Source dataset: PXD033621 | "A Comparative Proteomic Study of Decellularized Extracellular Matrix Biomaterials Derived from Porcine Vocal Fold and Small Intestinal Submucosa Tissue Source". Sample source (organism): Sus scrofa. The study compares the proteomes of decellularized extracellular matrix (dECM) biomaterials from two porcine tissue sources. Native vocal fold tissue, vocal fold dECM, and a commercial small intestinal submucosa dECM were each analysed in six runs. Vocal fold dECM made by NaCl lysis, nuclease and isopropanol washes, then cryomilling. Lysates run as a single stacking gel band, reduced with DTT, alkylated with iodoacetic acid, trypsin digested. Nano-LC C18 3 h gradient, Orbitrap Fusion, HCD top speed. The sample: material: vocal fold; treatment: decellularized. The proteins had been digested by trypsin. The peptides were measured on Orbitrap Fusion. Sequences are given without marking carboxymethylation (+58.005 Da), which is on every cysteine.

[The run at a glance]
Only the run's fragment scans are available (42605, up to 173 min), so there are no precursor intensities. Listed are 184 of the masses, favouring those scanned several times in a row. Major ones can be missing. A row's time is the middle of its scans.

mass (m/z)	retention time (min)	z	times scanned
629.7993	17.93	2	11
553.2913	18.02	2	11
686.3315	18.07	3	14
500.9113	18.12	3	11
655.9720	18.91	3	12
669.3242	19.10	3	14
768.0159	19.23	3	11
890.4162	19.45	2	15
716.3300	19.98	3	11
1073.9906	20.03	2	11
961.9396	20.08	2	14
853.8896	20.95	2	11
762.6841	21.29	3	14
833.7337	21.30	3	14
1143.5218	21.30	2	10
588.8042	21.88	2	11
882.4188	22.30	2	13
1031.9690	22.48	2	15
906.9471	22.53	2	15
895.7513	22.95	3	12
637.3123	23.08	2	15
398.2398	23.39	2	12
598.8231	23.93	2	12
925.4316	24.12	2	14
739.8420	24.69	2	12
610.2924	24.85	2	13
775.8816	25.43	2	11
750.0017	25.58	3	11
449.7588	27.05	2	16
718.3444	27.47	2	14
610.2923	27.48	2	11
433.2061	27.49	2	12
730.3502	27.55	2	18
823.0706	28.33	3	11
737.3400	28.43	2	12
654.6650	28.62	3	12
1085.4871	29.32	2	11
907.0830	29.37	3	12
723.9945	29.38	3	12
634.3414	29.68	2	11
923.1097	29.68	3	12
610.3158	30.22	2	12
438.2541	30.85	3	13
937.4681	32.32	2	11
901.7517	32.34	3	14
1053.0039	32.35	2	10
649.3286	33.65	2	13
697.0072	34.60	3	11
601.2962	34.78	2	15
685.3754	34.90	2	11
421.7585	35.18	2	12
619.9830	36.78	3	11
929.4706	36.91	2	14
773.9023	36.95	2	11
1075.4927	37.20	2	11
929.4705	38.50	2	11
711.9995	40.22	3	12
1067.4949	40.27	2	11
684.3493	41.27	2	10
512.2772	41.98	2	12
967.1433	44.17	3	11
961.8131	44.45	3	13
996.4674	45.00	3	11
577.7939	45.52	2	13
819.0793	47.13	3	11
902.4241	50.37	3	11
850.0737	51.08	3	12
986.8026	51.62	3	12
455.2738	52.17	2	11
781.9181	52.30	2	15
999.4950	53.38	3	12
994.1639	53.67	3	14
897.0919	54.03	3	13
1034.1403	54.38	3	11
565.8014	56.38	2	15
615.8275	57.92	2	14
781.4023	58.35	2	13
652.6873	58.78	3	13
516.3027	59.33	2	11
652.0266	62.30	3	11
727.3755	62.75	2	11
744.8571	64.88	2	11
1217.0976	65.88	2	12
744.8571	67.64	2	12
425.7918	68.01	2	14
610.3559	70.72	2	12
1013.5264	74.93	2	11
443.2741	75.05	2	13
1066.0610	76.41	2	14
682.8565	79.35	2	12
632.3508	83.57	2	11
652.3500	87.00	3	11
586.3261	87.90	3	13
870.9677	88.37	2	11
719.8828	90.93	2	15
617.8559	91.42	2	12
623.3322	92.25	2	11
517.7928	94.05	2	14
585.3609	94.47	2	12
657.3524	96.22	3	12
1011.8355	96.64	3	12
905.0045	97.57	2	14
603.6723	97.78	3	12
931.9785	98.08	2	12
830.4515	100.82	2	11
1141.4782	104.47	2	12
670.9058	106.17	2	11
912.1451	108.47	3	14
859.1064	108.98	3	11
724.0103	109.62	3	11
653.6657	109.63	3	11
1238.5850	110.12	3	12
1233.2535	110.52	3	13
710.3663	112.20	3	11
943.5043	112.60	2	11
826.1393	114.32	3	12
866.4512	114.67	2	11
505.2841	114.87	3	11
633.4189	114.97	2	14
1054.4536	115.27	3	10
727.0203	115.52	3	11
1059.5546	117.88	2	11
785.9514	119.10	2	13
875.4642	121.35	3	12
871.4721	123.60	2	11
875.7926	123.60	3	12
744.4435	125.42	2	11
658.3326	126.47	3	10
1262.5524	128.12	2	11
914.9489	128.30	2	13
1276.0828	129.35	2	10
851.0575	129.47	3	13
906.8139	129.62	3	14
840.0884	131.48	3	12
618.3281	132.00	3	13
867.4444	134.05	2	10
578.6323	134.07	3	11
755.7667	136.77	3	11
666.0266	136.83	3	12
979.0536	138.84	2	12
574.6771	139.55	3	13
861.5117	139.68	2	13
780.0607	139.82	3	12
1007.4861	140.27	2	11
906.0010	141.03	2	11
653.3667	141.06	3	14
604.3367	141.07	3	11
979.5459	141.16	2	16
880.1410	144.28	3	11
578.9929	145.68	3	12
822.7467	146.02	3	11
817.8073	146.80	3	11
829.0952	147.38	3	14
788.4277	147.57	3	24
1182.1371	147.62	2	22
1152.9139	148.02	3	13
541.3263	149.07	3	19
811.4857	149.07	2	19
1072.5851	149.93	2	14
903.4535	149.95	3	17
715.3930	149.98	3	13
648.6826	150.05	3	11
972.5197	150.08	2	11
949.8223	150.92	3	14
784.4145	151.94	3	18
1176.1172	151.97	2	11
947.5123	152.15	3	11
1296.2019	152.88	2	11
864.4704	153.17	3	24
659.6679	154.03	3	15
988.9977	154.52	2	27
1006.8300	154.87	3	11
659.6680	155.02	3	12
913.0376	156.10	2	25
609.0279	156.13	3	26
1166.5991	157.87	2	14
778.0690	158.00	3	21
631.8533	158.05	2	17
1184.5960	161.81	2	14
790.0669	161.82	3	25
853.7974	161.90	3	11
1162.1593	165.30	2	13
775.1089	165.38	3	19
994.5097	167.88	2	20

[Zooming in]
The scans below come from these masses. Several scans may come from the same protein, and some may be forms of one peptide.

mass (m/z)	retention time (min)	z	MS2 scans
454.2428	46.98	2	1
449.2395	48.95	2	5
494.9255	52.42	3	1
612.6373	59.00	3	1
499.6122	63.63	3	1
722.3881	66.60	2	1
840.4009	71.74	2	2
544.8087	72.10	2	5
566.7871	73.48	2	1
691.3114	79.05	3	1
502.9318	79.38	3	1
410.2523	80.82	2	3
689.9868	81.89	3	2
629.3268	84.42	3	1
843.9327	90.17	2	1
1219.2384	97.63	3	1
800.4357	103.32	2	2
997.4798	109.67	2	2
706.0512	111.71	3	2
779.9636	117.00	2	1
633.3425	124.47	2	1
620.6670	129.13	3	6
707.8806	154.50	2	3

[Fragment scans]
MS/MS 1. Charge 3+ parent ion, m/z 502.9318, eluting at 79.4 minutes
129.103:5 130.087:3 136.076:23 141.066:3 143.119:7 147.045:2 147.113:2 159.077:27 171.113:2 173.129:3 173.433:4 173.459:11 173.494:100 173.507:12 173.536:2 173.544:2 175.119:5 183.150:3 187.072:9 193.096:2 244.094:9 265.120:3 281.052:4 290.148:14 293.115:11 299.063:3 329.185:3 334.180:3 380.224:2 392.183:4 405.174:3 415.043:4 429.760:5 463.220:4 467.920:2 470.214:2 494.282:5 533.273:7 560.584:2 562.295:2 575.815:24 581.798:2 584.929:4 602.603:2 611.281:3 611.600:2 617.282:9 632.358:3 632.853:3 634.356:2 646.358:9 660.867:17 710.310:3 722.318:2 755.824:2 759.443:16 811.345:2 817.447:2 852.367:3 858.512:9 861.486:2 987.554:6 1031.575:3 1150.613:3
Peptide call: DAGIYEVILKDDR
Confidence: 99%
Interpreted peaks: a2+ (159.077) | y9++ (575.815) | immonium Y (136.076) | y11++ (660.867) | y6+ (759.443) | y2+ (290.148) | YE internal (293.115) | y7+ (858.512) | b2+ (187.072) | y5+ (646.358) | b3+ (244.094) | GI-CO internal (143.119) | y4+ (533.273) | y8+ (987.554) | y1+ (175.119) | y7++ (429.760) | y8++ (494.282) | YEV internal (392.183) | GIYE internal (463.220) | y9+ (1150.613) | YE-CO internal (265.120) | y3+ (405.174) | y10++ (632.358) | GIY internal (334.180) | GI internal (171.113) | y6++ (380.224)

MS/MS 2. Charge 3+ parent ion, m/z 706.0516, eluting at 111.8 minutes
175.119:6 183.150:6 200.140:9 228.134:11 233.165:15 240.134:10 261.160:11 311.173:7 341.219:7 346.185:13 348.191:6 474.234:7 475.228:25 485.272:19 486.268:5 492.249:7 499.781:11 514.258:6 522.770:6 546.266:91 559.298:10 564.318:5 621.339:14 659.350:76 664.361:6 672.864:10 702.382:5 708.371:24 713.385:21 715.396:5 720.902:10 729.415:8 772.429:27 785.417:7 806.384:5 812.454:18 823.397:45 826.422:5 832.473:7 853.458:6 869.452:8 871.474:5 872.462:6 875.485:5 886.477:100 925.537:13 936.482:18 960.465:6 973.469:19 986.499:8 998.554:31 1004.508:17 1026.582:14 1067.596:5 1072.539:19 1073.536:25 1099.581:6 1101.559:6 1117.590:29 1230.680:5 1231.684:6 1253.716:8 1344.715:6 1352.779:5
Peptide call: EKFSPLTSNLINLLAENGR
Confidence: 99%
Interpreted peaks: y8+ (886.477) | y5+ (546.266) | y6+ (659.350) | b10+ (1117.590) | y7+ (772.429) | y4+ (475.228) | b15-H2O++ (812.454) | b9+ (1004.508) | y3+ (346.185) | NL internal (228.134) | b2-H2O+ (240.134) | b13-NH3++ (720.902) | b10++ (559.298) | b12++ (672.864) | NL-CO internal (200.140) | b9-H2O+ (986.499) | y8-NH3+ (869.452) | b13++ (729.415) | b4+ (492.249) | b4-H2O+ (474.234) | NLI internal (341.219) | b7-H2O+ (785.417) | b12-NH3++ (664.361) | b10-H2O+ (1099.581) | y1+ (175.119) | b12+ (1344.715) | b11+ isotope (1231.684) | b8-H2O+ (872.462) | b6+ (702.382) | b11+ (1230.680)

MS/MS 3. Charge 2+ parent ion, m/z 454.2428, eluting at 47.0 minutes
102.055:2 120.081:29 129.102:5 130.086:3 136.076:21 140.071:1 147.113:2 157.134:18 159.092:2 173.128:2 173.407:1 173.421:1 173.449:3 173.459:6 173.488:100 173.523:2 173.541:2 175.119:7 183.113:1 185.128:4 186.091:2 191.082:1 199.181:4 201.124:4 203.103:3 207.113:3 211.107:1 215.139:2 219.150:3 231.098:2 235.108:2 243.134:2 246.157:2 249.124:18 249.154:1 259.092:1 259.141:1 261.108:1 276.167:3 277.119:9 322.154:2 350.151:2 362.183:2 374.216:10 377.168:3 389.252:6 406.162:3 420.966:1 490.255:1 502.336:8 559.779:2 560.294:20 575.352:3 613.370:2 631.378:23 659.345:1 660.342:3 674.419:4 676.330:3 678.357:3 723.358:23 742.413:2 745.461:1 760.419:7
Peptide call: ALYWQAR
Confidence: 99%
Interpreted peaks: y5+ (723.358) | immonium Y (136.076) | y4+ (560.294) | a2+ (157.134) | y3+ (374.216) | y1+ (175.119) | b2+ (185.128) | immonium W (159.092) | y2+ (246.157) | y5++ (362.183)

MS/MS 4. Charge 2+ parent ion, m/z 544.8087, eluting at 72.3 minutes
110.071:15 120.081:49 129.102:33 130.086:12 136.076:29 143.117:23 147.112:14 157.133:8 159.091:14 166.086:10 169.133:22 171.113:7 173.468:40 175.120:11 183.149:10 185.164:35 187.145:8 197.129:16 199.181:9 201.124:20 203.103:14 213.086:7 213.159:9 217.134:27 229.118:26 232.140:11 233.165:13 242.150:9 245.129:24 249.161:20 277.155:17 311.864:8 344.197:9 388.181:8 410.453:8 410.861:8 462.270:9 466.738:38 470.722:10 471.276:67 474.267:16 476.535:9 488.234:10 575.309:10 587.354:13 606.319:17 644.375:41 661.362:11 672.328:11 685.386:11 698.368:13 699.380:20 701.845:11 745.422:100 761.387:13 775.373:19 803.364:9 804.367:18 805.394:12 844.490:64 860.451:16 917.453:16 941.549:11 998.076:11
Peptide call: FPVTGLIEGR
Confidence: 99%
Interpreted peaks: y7+ (745.422) | y9++ (471.276) | y8+ (844.490) | immonium F (120.081) | y6+ (644.375) | a2+ (217.134) | b2+ (245.129) | y4+ (474.267) | y5+ (587.354) | y2+ (232.140) | y9+ (941.549) | y1+ (175.120) | y9-H2O++ (462.270) | b3+ (344.197)

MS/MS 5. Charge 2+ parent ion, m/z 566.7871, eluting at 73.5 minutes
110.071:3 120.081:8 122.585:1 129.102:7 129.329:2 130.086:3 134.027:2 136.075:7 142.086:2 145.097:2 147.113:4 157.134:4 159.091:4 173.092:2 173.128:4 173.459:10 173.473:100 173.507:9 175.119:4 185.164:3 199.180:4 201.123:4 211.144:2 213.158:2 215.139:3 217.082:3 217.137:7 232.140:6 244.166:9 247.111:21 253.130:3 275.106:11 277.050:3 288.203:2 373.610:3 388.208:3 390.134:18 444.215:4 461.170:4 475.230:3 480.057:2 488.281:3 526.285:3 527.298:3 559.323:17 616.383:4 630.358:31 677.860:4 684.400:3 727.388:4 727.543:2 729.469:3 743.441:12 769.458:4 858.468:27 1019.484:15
Peptide call: ICDIAAELAR
Confidence: 99%
Interpreted peaks: y6+ (630.358) | y8+ (858.468) | a2+ (247.111) | b3+ (390.134) | y5+ (559.323) | y9+ (1019.484) | y7+ (743.441) | b2+ (275.106) | y1+ (175.119) | CDIA internal (461.170) | y4+ (488.281)

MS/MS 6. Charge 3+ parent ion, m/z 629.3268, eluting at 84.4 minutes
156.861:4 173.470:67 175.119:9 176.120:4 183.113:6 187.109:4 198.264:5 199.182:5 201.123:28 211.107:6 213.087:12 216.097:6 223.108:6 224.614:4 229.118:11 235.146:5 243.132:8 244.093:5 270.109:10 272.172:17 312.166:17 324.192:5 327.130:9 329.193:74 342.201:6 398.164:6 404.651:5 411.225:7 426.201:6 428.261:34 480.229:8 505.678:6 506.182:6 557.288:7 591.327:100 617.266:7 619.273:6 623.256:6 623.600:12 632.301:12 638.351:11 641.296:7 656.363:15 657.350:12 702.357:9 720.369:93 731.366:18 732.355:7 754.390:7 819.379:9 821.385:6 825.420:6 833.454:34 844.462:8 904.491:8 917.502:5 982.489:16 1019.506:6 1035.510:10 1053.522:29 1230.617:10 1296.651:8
Peptide call: EVLSQVGGPDALEYVPGR
Confidence: 99%
Interpreted peaks: y5+ (591.327) | y6+ (720.369) | y3+ (329.193) | y4+ (428.261) | y7+ (833.454) | b11+ (1053.522) | a2+ (201.123) | y3-NH3+ (312.166) | b10+ (982.489) | b6+ (656.363) | PD internal (213.087) | b6-H2O+ (638.351) | b2+ (229.118) | y12+ (1230.617) | GPD internal (270.109) | b11-H2O+ (1035.510) | y1+ (175.119) | y6-H2O+ (702.357) | GGPD internal (327.130) | y8+ (904.491) | LE internal (243.132) | b4-H2O+ (411.225) | b5+ (557.288) | b3+ (342.201) | y9+ (1019.506) | SQ internal (216.097) | b2-H2O+ (211.107) | b3-H2O+ (324.192)

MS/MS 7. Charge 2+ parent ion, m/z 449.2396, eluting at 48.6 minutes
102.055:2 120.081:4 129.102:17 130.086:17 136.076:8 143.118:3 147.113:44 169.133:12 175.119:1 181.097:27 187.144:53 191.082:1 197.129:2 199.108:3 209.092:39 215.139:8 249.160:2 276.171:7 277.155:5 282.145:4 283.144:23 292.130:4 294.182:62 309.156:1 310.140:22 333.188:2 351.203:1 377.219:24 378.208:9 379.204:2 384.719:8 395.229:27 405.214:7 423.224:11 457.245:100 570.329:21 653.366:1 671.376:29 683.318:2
Peptide call: unknown

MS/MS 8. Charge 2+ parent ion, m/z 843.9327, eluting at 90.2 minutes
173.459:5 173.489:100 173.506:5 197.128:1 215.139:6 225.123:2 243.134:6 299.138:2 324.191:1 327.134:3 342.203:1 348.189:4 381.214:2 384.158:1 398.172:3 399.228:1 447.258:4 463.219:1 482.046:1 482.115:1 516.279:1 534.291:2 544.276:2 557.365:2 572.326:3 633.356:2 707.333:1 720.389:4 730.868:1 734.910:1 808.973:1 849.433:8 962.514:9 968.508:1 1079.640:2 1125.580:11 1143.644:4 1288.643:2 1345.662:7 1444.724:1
Peptide call: ELVGYYIESSVVGSGK
Confidence: 98%
Interpreted peaks: y11+ (1125.580) | y10+ (962.514) | y9+ (849.433) | y13+ (1345.662) | b2+ (243.134) | a2+ (215.139) | y4+ (348.189) | y8+ (720.389) | y5+ (447.258) | b4-H2O+ (381.214) | y7+ (633.356) | b2-H2O+ (225.123) | y12+ (1288.643) | b5-H2O+ (544.276) | y14+ (1444.724) | b3-H2O+ (324.191) | GYY internal (384.158) | b4+ (399.228) | b3+ (342.203) | b6-H2O+ (707.333)

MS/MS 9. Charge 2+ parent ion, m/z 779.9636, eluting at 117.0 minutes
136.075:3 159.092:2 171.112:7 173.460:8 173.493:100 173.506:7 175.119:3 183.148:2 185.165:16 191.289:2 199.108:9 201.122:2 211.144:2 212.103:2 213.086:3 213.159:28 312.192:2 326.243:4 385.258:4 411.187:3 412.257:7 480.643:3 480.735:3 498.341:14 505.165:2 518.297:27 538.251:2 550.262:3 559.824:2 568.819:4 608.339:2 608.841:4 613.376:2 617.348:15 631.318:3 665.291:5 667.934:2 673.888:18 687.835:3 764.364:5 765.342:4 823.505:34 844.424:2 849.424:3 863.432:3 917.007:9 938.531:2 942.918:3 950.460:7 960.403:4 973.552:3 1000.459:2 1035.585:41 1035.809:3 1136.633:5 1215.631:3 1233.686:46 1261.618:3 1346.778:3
Peptide call: LVLPTPDPLDLPLR
Confidence: 99%
Interpreted peaks: y11+ (1233.686) | y9+ (1035.585) | y7+ (823.505) | b2+ (213.159) | y9++ (518.297) | y12++ (673.888) | a2+ (185.165) | y11++ (617.348) | y4+ (498.341) | PT internal (199.108) | y7++ (412.257) | PT-CO internal (171.112) | y10+ (1136.633) | y10++ (568.819) | b3+ (326.243) | y3+ (385.258) | PD internal (213.086) | PTPD internal (411.187) | y12+ (1346.778) | y1+ (175.119) | LPT internal (312.192) | y11-H2O++ (608.339) | y8+ (938.531) | LP-CO internal (183.148) | PDPLD internal (538.251) | LP internal (211.144)

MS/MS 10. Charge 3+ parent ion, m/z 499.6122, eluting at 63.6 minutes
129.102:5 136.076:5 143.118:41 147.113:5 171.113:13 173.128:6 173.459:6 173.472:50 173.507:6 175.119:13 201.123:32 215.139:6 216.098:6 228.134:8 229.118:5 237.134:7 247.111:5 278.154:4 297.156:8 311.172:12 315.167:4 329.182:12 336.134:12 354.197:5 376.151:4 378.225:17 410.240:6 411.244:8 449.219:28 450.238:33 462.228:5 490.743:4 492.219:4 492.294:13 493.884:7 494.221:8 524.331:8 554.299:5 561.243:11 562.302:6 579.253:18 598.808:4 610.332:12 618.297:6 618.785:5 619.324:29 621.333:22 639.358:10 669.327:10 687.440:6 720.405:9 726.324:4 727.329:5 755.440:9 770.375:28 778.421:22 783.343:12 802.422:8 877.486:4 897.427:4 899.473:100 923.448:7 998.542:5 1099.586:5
Peptide call: AVINTVPYDIVHR
Confidence: 99%
Interpreted peaks: y7+ (899.473) | a2+ (143.118) | y7++ (450.238) | y1+ (175.119) | b2+ (171.113) | INT internal (329.182) | y5-H2O++ (311.172) | y5+ (639.358) | y6+ (802.422) | y4+ (524.331) | y3+ (411.244) | NTV-H2O internal (297.156) | y9+ (1099.586) | y8+ (998.542) | immonium Y (136.076) | PYD internal (376.151) | NTV internal (315.167) | y10-NH3++ (598.808)

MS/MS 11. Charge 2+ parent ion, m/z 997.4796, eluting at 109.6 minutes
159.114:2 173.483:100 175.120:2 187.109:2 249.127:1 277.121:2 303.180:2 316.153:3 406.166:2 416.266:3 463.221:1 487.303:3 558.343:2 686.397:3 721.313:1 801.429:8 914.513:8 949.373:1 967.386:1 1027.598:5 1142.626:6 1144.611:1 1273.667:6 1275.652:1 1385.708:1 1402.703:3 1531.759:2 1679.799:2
Peptide call: SVEFEEMDILDQAALQR
Confidence: 99%
Interpreted peaks: y8+ (914.513) | y7+ (801.429) | y10+ (1142.626) | y11+ (1273.667) | y9+ (1027.598) | y6+ (686.397) | y3+ (416.266) | y4+ (487.303) | y12+ (1402.703) | b3+ (316.153) | y5+ (558.343) | y13+ (1531.759) | a2+ (159.114) | EFE internal (406.166) | b2+ (187.109) | y2+ (303.180) | y1+ (175.120) | b6+ (721.313) | b8+ (967.386) | b8-H2O+ (949.373) | b4+ (463.221)

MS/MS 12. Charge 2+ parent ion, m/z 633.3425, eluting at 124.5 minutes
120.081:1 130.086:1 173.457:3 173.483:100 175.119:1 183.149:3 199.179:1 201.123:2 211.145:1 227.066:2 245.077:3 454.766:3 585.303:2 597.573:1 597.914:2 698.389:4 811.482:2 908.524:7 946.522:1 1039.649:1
Peptide call: EDLPIIGSFFK
Confidence: 99%
Interpreted peaks: y8+ (908.524) | y6+ (698.389) | y8++ (454.766) | b2+ (245.077) | y5+ (585.303) | b2-H2O+ (227.066) | immonium F (120.081) | y1-NH3+ (130.086)

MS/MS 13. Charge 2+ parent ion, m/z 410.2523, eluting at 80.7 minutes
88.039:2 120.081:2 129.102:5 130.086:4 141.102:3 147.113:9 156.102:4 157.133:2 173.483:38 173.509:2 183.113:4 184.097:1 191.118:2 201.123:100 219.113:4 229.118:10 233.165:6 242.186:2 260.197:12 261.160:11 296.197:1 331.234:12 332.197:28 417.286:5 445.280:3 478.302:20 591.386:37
Peptide call: DIIFAIK
Confidence: 98%
Interpreted peaks: a2+ (201.123) | y5+ (591.386) | IFA internal (332.197) | y4+ (478.302) | y2+ (260.197) | y3+ (331.234) | IF internal (261.160) | b2+ (229.118) | y1+ (147.113) | IF-CO internal (233.165) | y1-H2O+ (129.102) | y1-NH3+ (130.086) | FA internal (219.113) | IIFA internal (445.280) | immonium F (120.081) | a1+ (88.039) | y2-H2O+ (242.186) | FA-CO internal (191.118) | y5++ (296.197)

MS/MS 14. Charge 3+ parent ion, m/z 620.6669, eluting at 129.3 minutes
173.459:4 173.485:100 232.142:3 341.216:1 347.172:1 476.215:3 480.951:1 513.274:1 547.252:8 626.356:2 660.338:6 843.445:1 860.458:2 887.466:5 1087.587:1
Peptide call: FSPLTSNLINLLAEN[Deamidated]GR
Confidence: 99%
Interpreted peaks: y5+ (547.252) | y6+ (660.338) | y8+ (887.466) | y4+ (476.215) | y2+ (232.142) | b8+ (860.458) | PLTSNL internal (626.356) | PLTSN internal (513.274) | y3+ (347.172) | b10+ (1087.587)

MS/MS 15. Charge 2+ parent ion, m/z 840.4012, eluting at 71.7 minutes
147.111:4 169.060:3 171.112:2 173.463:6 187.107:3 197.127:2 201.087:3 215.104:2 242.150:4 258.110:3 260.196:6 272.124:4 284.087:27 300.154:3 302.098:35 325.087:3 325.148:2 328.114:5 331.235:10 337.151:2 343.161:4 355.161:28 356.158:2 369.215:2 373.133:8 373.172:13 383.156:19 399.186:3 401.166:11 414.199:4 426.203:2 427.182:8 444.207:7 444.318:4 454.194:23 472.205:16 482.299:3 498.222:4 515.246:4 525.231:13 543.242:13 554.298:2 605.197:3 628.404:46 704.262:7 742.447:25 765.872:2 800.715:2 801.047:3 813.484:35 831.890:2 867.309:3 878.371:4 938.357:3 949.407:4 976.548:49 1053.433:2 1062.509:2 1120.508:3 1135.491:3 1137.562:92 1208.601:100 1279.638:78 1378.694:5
Peptide call: EGDVAACYANPSLALK
Confidence: 99%
Interpreted peaks: y11+ (1208.601) | y10+ (1137.562) | y12+ (1279.638) | y9+ (976.548) | y6+ (628.404) | y8+ (813.484) | b3+ (302.098) | b3-H2O+ (284.087) | y7+ (742.447) | b5-H2O+ (454.194) | b4-H2O+ (383.156) | b5+ (472.205) | a4+ (373.172) | b6-H2O+ (525.231) | b6+ (543.242) | b4+ (401.166) | y3+ (331.235) | a5+ (444.207) | b7+ (704.262) | y2+ (260.196) | y13+ (1378.694) | GDVA internal (343.161) | VAA internal (242.150) | a6+ (515.246) | y4+ (444.318) | y1+ (147.111) | GDV internal (272.124) | DV-CO internal (187.107) | PSLAL internal (482.299) | CY internal (325.087) | b9+ (938.357) | b2-H2O+ (169.060) | PSLA internal (369.215) | VA internal (171.112) | precursor-NH3++ (831.890) | DV internal (215.104)

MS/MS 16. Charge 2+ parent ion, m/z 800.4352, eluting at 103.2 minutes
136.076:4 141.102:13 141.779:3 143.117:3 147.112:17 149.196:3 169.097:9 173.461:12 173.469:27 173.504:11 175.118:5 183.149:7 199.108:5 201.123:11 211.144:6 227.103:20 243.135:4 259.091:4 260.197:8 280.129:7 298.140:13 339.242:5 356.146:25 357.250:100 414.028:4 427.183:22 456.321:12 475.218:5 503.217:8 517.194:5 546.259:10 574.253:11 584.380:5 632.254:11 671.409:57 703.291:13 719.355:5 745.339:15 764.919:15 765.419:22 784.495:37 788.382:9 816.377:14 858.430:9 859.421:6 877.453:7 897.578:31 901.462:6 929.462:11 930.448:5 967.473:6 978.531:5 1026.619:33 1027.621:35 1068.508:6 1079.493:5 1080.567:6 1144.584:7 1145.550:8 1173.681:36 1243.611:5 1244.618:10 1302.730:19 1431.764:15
Peptide call: APEEFELLSQVPLK
Confidence: 99%
Interpreted peaks: y3+ (357.250) | y6+ (671.409) | y7+ (784.495) | y10+ (1173.681) | y9+ isotope (1027.621) | y9+ (1026.619) | y8+ (897.578) | PEE internal (356.146) | y13++ isotope (765.419) | b4+ (427.183) | PE internal (227.103) | y11+ (1302.730) | y1+ (147.112) | y12+ (1431.764) | PEEFEL internal (745.339) | y13++ (764.919) | b7+ (816.377) | b6+ (703.291) | b3+ (298.140) | a2+ (141.102) | y4+ (456.321) | PEEFE internal (632.254) | b8+ (929.462) | LS internal (201.123) | b5+ (574.253) | a5+ (546.259) | b2+ (169.097) | a7+ (788.382) | PEEF internal (503.217) | y2+ (260.197) | b3-H2O+ (280.129) | PL-CO internal (183.149) | a8+ (901.462) | PL internal (211.144) | PE-CO internal (199.108) | y5+ (584.380) | b11+ (1243.611) | y3-H2O+ (339.242) | EL internal (243.135) | EE internal (259.091)

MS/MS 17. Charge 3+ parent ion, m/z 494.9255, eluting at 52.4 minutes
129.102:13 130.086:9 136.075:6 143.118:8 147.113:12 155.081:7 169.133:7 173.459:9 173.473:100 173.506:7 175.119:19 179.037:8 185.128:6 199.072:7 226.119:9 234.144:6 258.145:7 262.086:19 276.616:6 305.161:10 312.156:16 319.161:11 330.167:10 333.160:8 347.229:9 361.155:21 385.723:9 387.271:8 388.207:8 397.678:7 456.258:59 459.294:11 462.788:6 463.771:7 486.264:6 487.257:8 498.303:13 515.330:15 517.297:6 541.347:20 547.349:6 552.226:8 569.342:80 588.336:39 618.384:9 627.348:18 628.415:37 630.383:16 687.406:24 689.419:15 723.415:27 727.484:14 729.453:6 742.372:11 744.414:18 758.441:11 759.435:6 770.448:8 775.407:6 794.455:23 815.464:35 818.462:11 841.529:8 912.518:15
Peptide call: PVGHCLEAATVLSK
Confidence: 90%
Interpreted peaks: y7+ (689.419) | y1-H2O+ (129.102) | y1+ (147.113) | y8+ (818.462) | y1-NH3+ (130.086) | y3+ (347.229) | y6+ (618.384) | b5+ (552.226) | b6++ (333.160) | a2+ (169.133) | b7++ (397.678) | b5++ (276.616) | y2+ (234.144) | y5+ (547.349)

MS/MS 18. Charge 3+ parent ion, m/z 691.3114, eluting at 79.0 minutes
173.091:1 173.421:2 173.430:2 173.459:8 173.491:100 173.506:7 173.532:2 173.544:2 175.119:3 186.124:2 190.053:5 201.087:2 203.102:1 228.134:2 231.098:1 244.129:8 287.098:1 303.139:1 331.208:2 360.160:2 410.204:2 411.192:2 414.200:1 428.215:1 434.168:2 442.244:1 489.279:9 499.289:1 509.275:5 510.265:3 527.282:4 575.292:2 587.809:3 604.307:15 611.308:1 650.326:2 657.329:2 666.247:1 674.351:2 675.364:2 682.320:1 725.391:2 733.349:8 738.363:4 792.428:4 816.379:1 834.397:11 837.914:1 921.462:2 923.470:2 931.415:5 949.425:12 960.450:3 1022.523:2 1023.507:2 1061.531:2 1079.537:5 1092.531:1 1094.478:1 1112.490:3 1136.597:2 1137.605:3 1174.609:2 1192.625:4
Peptide call: EALNVFGNDYDTEDGTGVR
Confidence: 99%
Interpreted peaks: y6+ (604.307) | y9+ (949.425) | y8+ (834.397) | y5+ (489.279) | y7+ (733.349) | y9-H2O+ (931.415) | b5-H2O+ (509.275) | b5+ (527.282) | y1+ (175.119) | y10+ (1112.490) | b9+ (960.450) | FGND internal (434.168) | y3+ (331.208) | b6+ (674.351) | b4-NH3+ (411.192) | b4-H2O+ (410.204) | b6-NH3+ (657.329) | b2+ (201.087) | y10-H2O+ (1094.478) | b4+ (428.215) | a2+ (173.091) | a5+ (499.289) | y8-H2O+ (816.379) | GND internal (287.098)

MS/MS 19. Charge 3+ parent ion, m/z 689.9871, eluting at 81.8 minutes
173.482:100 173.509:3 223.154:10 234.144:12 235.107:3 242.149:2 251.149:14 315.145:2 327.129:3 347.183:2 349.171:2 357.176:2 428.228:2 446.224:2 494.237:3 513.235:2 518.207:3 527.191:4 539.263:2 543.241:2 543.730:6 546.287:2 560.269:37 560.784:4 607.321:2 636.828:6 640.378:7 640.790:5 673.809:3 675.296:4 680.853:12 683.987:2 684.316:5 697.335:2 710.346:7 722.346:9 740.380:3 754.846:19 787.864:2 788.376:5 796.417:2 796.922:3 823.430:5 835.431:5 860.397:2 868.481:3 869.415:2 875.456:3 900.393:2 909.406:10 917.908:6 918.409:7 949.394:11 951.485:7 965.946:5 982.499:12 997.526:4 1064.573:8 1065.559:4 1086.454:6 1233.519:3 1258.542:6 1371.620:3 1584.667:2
Peptide call: HLNEIDLFHCIDPNDSK
Confidence: 99%
Interpreted peaks: y5+ (560.269) | b12++ (754.846) | b2+ (251.149) | y2+ (234.144) | b8+ (982.499) | y8+ (949.394) | y15++ (909.406) | a2+ (223.154) | b6+ (722.346) | b15++ isotope (918.409) | b15++ (917.908) | y9+ (1086.454) | y9++ (543.730) | y7+ (788.376) | b7+ (835.431) | b10++ (640.790) | precursor-NH3+++ (684.316) | y16++ (965.946) | y6+ (675.296) | HCID internal (527.191) | y11++ (673.809) | DPN internal (327.129) | y10+ (1233.519) | b4+ (494.237) | precursor-H2O+++ (683.987) | y13++ (787.864) | y5-NH3+ (543.241) | b14++ (860.397) | LNE internal (357.176) | y3+ (349.171) | b3-H2O+ (347.183) | b5+ (607.321) | b11++ (697.335) | y15-H2O++ (900.393)

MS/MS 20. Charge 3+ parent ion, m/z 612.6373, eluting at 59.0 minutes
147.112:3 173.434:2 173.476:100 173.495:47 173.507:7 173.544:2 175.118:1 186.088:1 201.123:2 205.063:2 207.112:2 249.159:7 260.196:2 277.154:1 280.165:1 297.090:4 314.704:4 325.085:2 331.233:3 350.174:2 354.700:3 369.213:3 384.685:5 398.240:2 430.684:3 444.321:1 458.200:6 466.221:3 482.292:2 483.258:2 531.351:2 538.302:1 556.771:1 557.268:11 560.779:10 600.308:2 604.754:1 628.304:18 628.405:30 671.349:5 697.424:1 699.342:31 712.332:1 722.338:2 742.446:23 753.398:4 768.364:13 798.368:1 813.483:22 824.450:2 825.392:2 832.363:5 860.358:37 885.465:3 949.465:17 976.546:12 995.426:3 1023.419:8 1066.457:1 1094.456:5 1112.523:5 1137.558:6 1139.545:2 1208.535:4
Relative to scan 15, the neutral mass is about 156.10 Da heavier. The peaks in common include that scan's y2+, y3+, y4+, y6+, y7+, y8+, y9+ and y10+. Moved by the same mass: that scan's b3+ to 458.200 (b4+ here), b4+ to 557.268 (b5+ here), b5+ to 628.304 (b6+ here), b6+ to 699.342 (b7+ here), b7+ to 860.358 (b8+ here).
Peptide call: REGDVAACYANPSLALK
Confidence: 99%
Interpreted peaks: b8+ (860.358) | b7+ (699.342) | y6+ (628.405) | y7+ (742.446) | y8+ (813.483) | b6+ (628.304) | y9+ (976.546) | b5+ (557.268) | b9+ (1023.419) | y10+ (1137.558) | b4+ (458.200) | a7+ (671.349) | a8+ (832.363) | b10+ (1094.456) | y6++ (314.704) | CY-CO internal (297.090) | y3+ (331.233) | y1+ (147.112) | a9+ (995.426) | PSLA internal (369.213) | b8++ (430.684) | SL internal (201.123) | a6+ (600.308) | y5+ (531.351) | CY internal (325.085) | b7++ (350.174) | y2+ (260.196) | y8-H2O++ (398.240) | a10+ (1066.457) | y4+ (444.321) | b11++ (604.754) | AN internal (186.088)

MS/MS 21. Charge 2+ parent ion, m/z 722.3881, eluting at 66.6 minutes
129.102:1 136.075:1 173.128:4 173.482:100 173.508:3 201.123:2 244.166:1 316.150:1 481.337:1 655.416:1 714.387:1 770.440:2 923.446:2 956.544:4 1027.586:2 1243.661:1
Peptide call: SLDTASVDLGIQPK
Confidence: 90%
Interpreted peaks: a2+ (173.128) | y9+ (956.544) | y7+ (770.440) | y10+ (1027.586) | b2+ (201.123) | y2+ (244.166) | y12+ (1243.661) | y6+ (655.416) | b3+ (316.150) | y1-H2O+ (129.102)

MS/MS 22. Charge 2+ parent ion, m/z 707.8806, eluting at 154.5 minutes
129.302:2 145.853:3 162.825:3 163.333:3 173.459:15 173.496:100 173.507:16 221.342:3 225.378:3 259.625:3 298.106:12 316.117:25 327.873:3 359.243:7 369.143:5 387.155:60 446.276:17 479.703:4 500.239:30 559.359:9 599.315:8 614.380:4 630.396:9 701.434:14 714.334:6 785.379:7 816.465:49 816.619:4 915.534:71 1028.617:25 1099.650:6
Peptide call: EQEIEKLQEIR
Confidence: 60%
Other contenders: anything else, probability 40%
Interpreted peaks: y7+ (915.534) | b3+ (387.155) | b4+ (500.239) | y8+ (1028.617) | b3-H2O+ (369.143)

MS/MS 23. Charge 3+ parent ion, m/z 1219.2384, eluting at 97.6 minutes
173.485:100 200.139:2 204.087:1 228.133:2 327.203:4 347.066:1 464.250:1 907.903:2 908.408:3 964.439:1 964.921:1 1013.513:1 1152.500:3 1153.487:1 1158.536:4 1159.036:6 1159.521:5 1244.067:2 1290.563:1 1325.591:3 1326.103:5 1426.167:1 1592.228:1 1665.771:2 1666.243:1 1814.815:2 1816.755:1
Peptide call: NLVFSSSATVYGNPQYLPLDEAHPTGGCTNPYGK
Confidence: 90%
Interpreted peaks: y21++ isotope (1159.036) | y24++ isotope (1326.103) | b3+ (327.203) | y21++ (1158.536) | y24++ (1325.591) | y17++ isotope (908.408) | y11+ (1152.500) | y17+ (1814.815) | y23++ (1244.067) | y17++ (907.903) | b2+ (228.133) | a2+ (200.139) | y4+ (464.250) | y18++ (964.439)

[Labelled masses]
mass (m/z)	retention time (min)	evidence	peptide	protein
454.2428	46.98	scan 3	ALYWQAR	ITIH2
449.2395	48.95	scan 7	no label	-
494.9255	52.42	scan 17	PVGHCLEAATVLSK	PDHB
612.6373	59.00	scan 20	REGDVAACYANPSLALK	GALE
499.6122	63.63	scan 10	AVINTVPYDIVHR	Trimethyllysine dioxygenase, mitochondrial (A0A8D0NPK4)
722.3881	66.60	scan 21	SLDTASVDLGIQPK	Trimethyllysine dioxygenase, mitochondrial (A0A8D0NPK4)
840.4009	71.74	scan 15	EGDVAACYANPSLALK	GALE
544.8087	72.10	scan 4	FPVTGLIEGR	MYOM1
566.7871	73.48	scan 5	ICDIAAELAR	IPO5
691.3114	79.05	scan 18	EALNVFGNDYDTEDGTGVR	GALE
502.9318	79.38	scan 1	DAGIYEVILKDDR	MYOM1
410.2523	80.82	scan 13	DIIFAIK	PDHB
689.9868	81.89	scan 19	HLNEIDLFHCIDPNDSK	Prostaglandin E synthase 3 (A0A4X1W7V8)
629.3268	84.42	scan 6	EVLSQVGGPDALEYVPGR	Isoleucine--tRNA ligase, mitochondrial (A0A8D1VQX1)
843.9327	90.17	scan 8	ELVGYYIESSVVGSGK	MYOM1
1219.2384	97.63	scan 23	NLVFSSSATVYGNPQYLPLDEAHPTGGCTNPYGK	GALE
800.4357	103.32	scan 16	APEEFELLSQVPLK	Trimethyllysine dioxygenase, mitochondrial (A0A8D0NPK4)
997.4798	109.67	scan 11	SVEFEEMDILDQAALQR	GALE
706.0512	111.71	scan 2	EKFSPLTSNLINLLAENGR	ATP5PO
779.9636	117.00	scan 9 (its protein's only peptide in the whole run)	LVLPTPDPLDLPLR	SKIC2 (rests on one peptide)
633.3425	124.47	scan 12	EDLPIIGSFFK	Transport and Golgi organization protein 1 homolog (A0A8D1DHG8)
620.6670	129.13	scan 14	FSPLTSNLINLLAEN[Deamidated]GR	ATP5PO
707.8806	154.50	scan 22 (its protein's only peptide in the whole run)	EQEIEKLQEIR (uncertain)	Cilia- and flagella-associated protein 91 (A0A8D1WY55), if the peptide is right (rests on one peptide)

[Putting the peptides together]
- Scans 1, 4 and 8: 3 peptides of Myomesin-1 (MYOM1, A0A5G2RCH7). These scans cover residues 537-546, 734-749 and 1293-1305 of its 1559 residues.
- Scans 2 and 14: 2 peptides of ATP synthase peripheral stalk subunit OSCP, mitochondrial (ATP5PO, Q2EN81). These scans cover residues 99-117 of its 213 residues.
- Scans 10, 16 and 21: 3 peptides of Trimethyllysine dioxygenase, mitochondrial (A0A8D0NPK4). These scans cover residues 147-160, 338-351 and 392-404 of its 474 residues.
- Scans 11, 15, 18, 20 and 23: 5 peptides of UDP-glucose 4-epimerase (GALE, A0A4X1VTU2). These scans cover residues 59-75, 126-159, 221-239 and 300-316 of its 348 residues.
- Scans 13 and 17: 2 peptides of Pyruvate dehydrogenase E1 component subunit beta (PDHB, A0A4X1VHD7). These scans cover residues 247-260 and 350-356 of its 361 residues.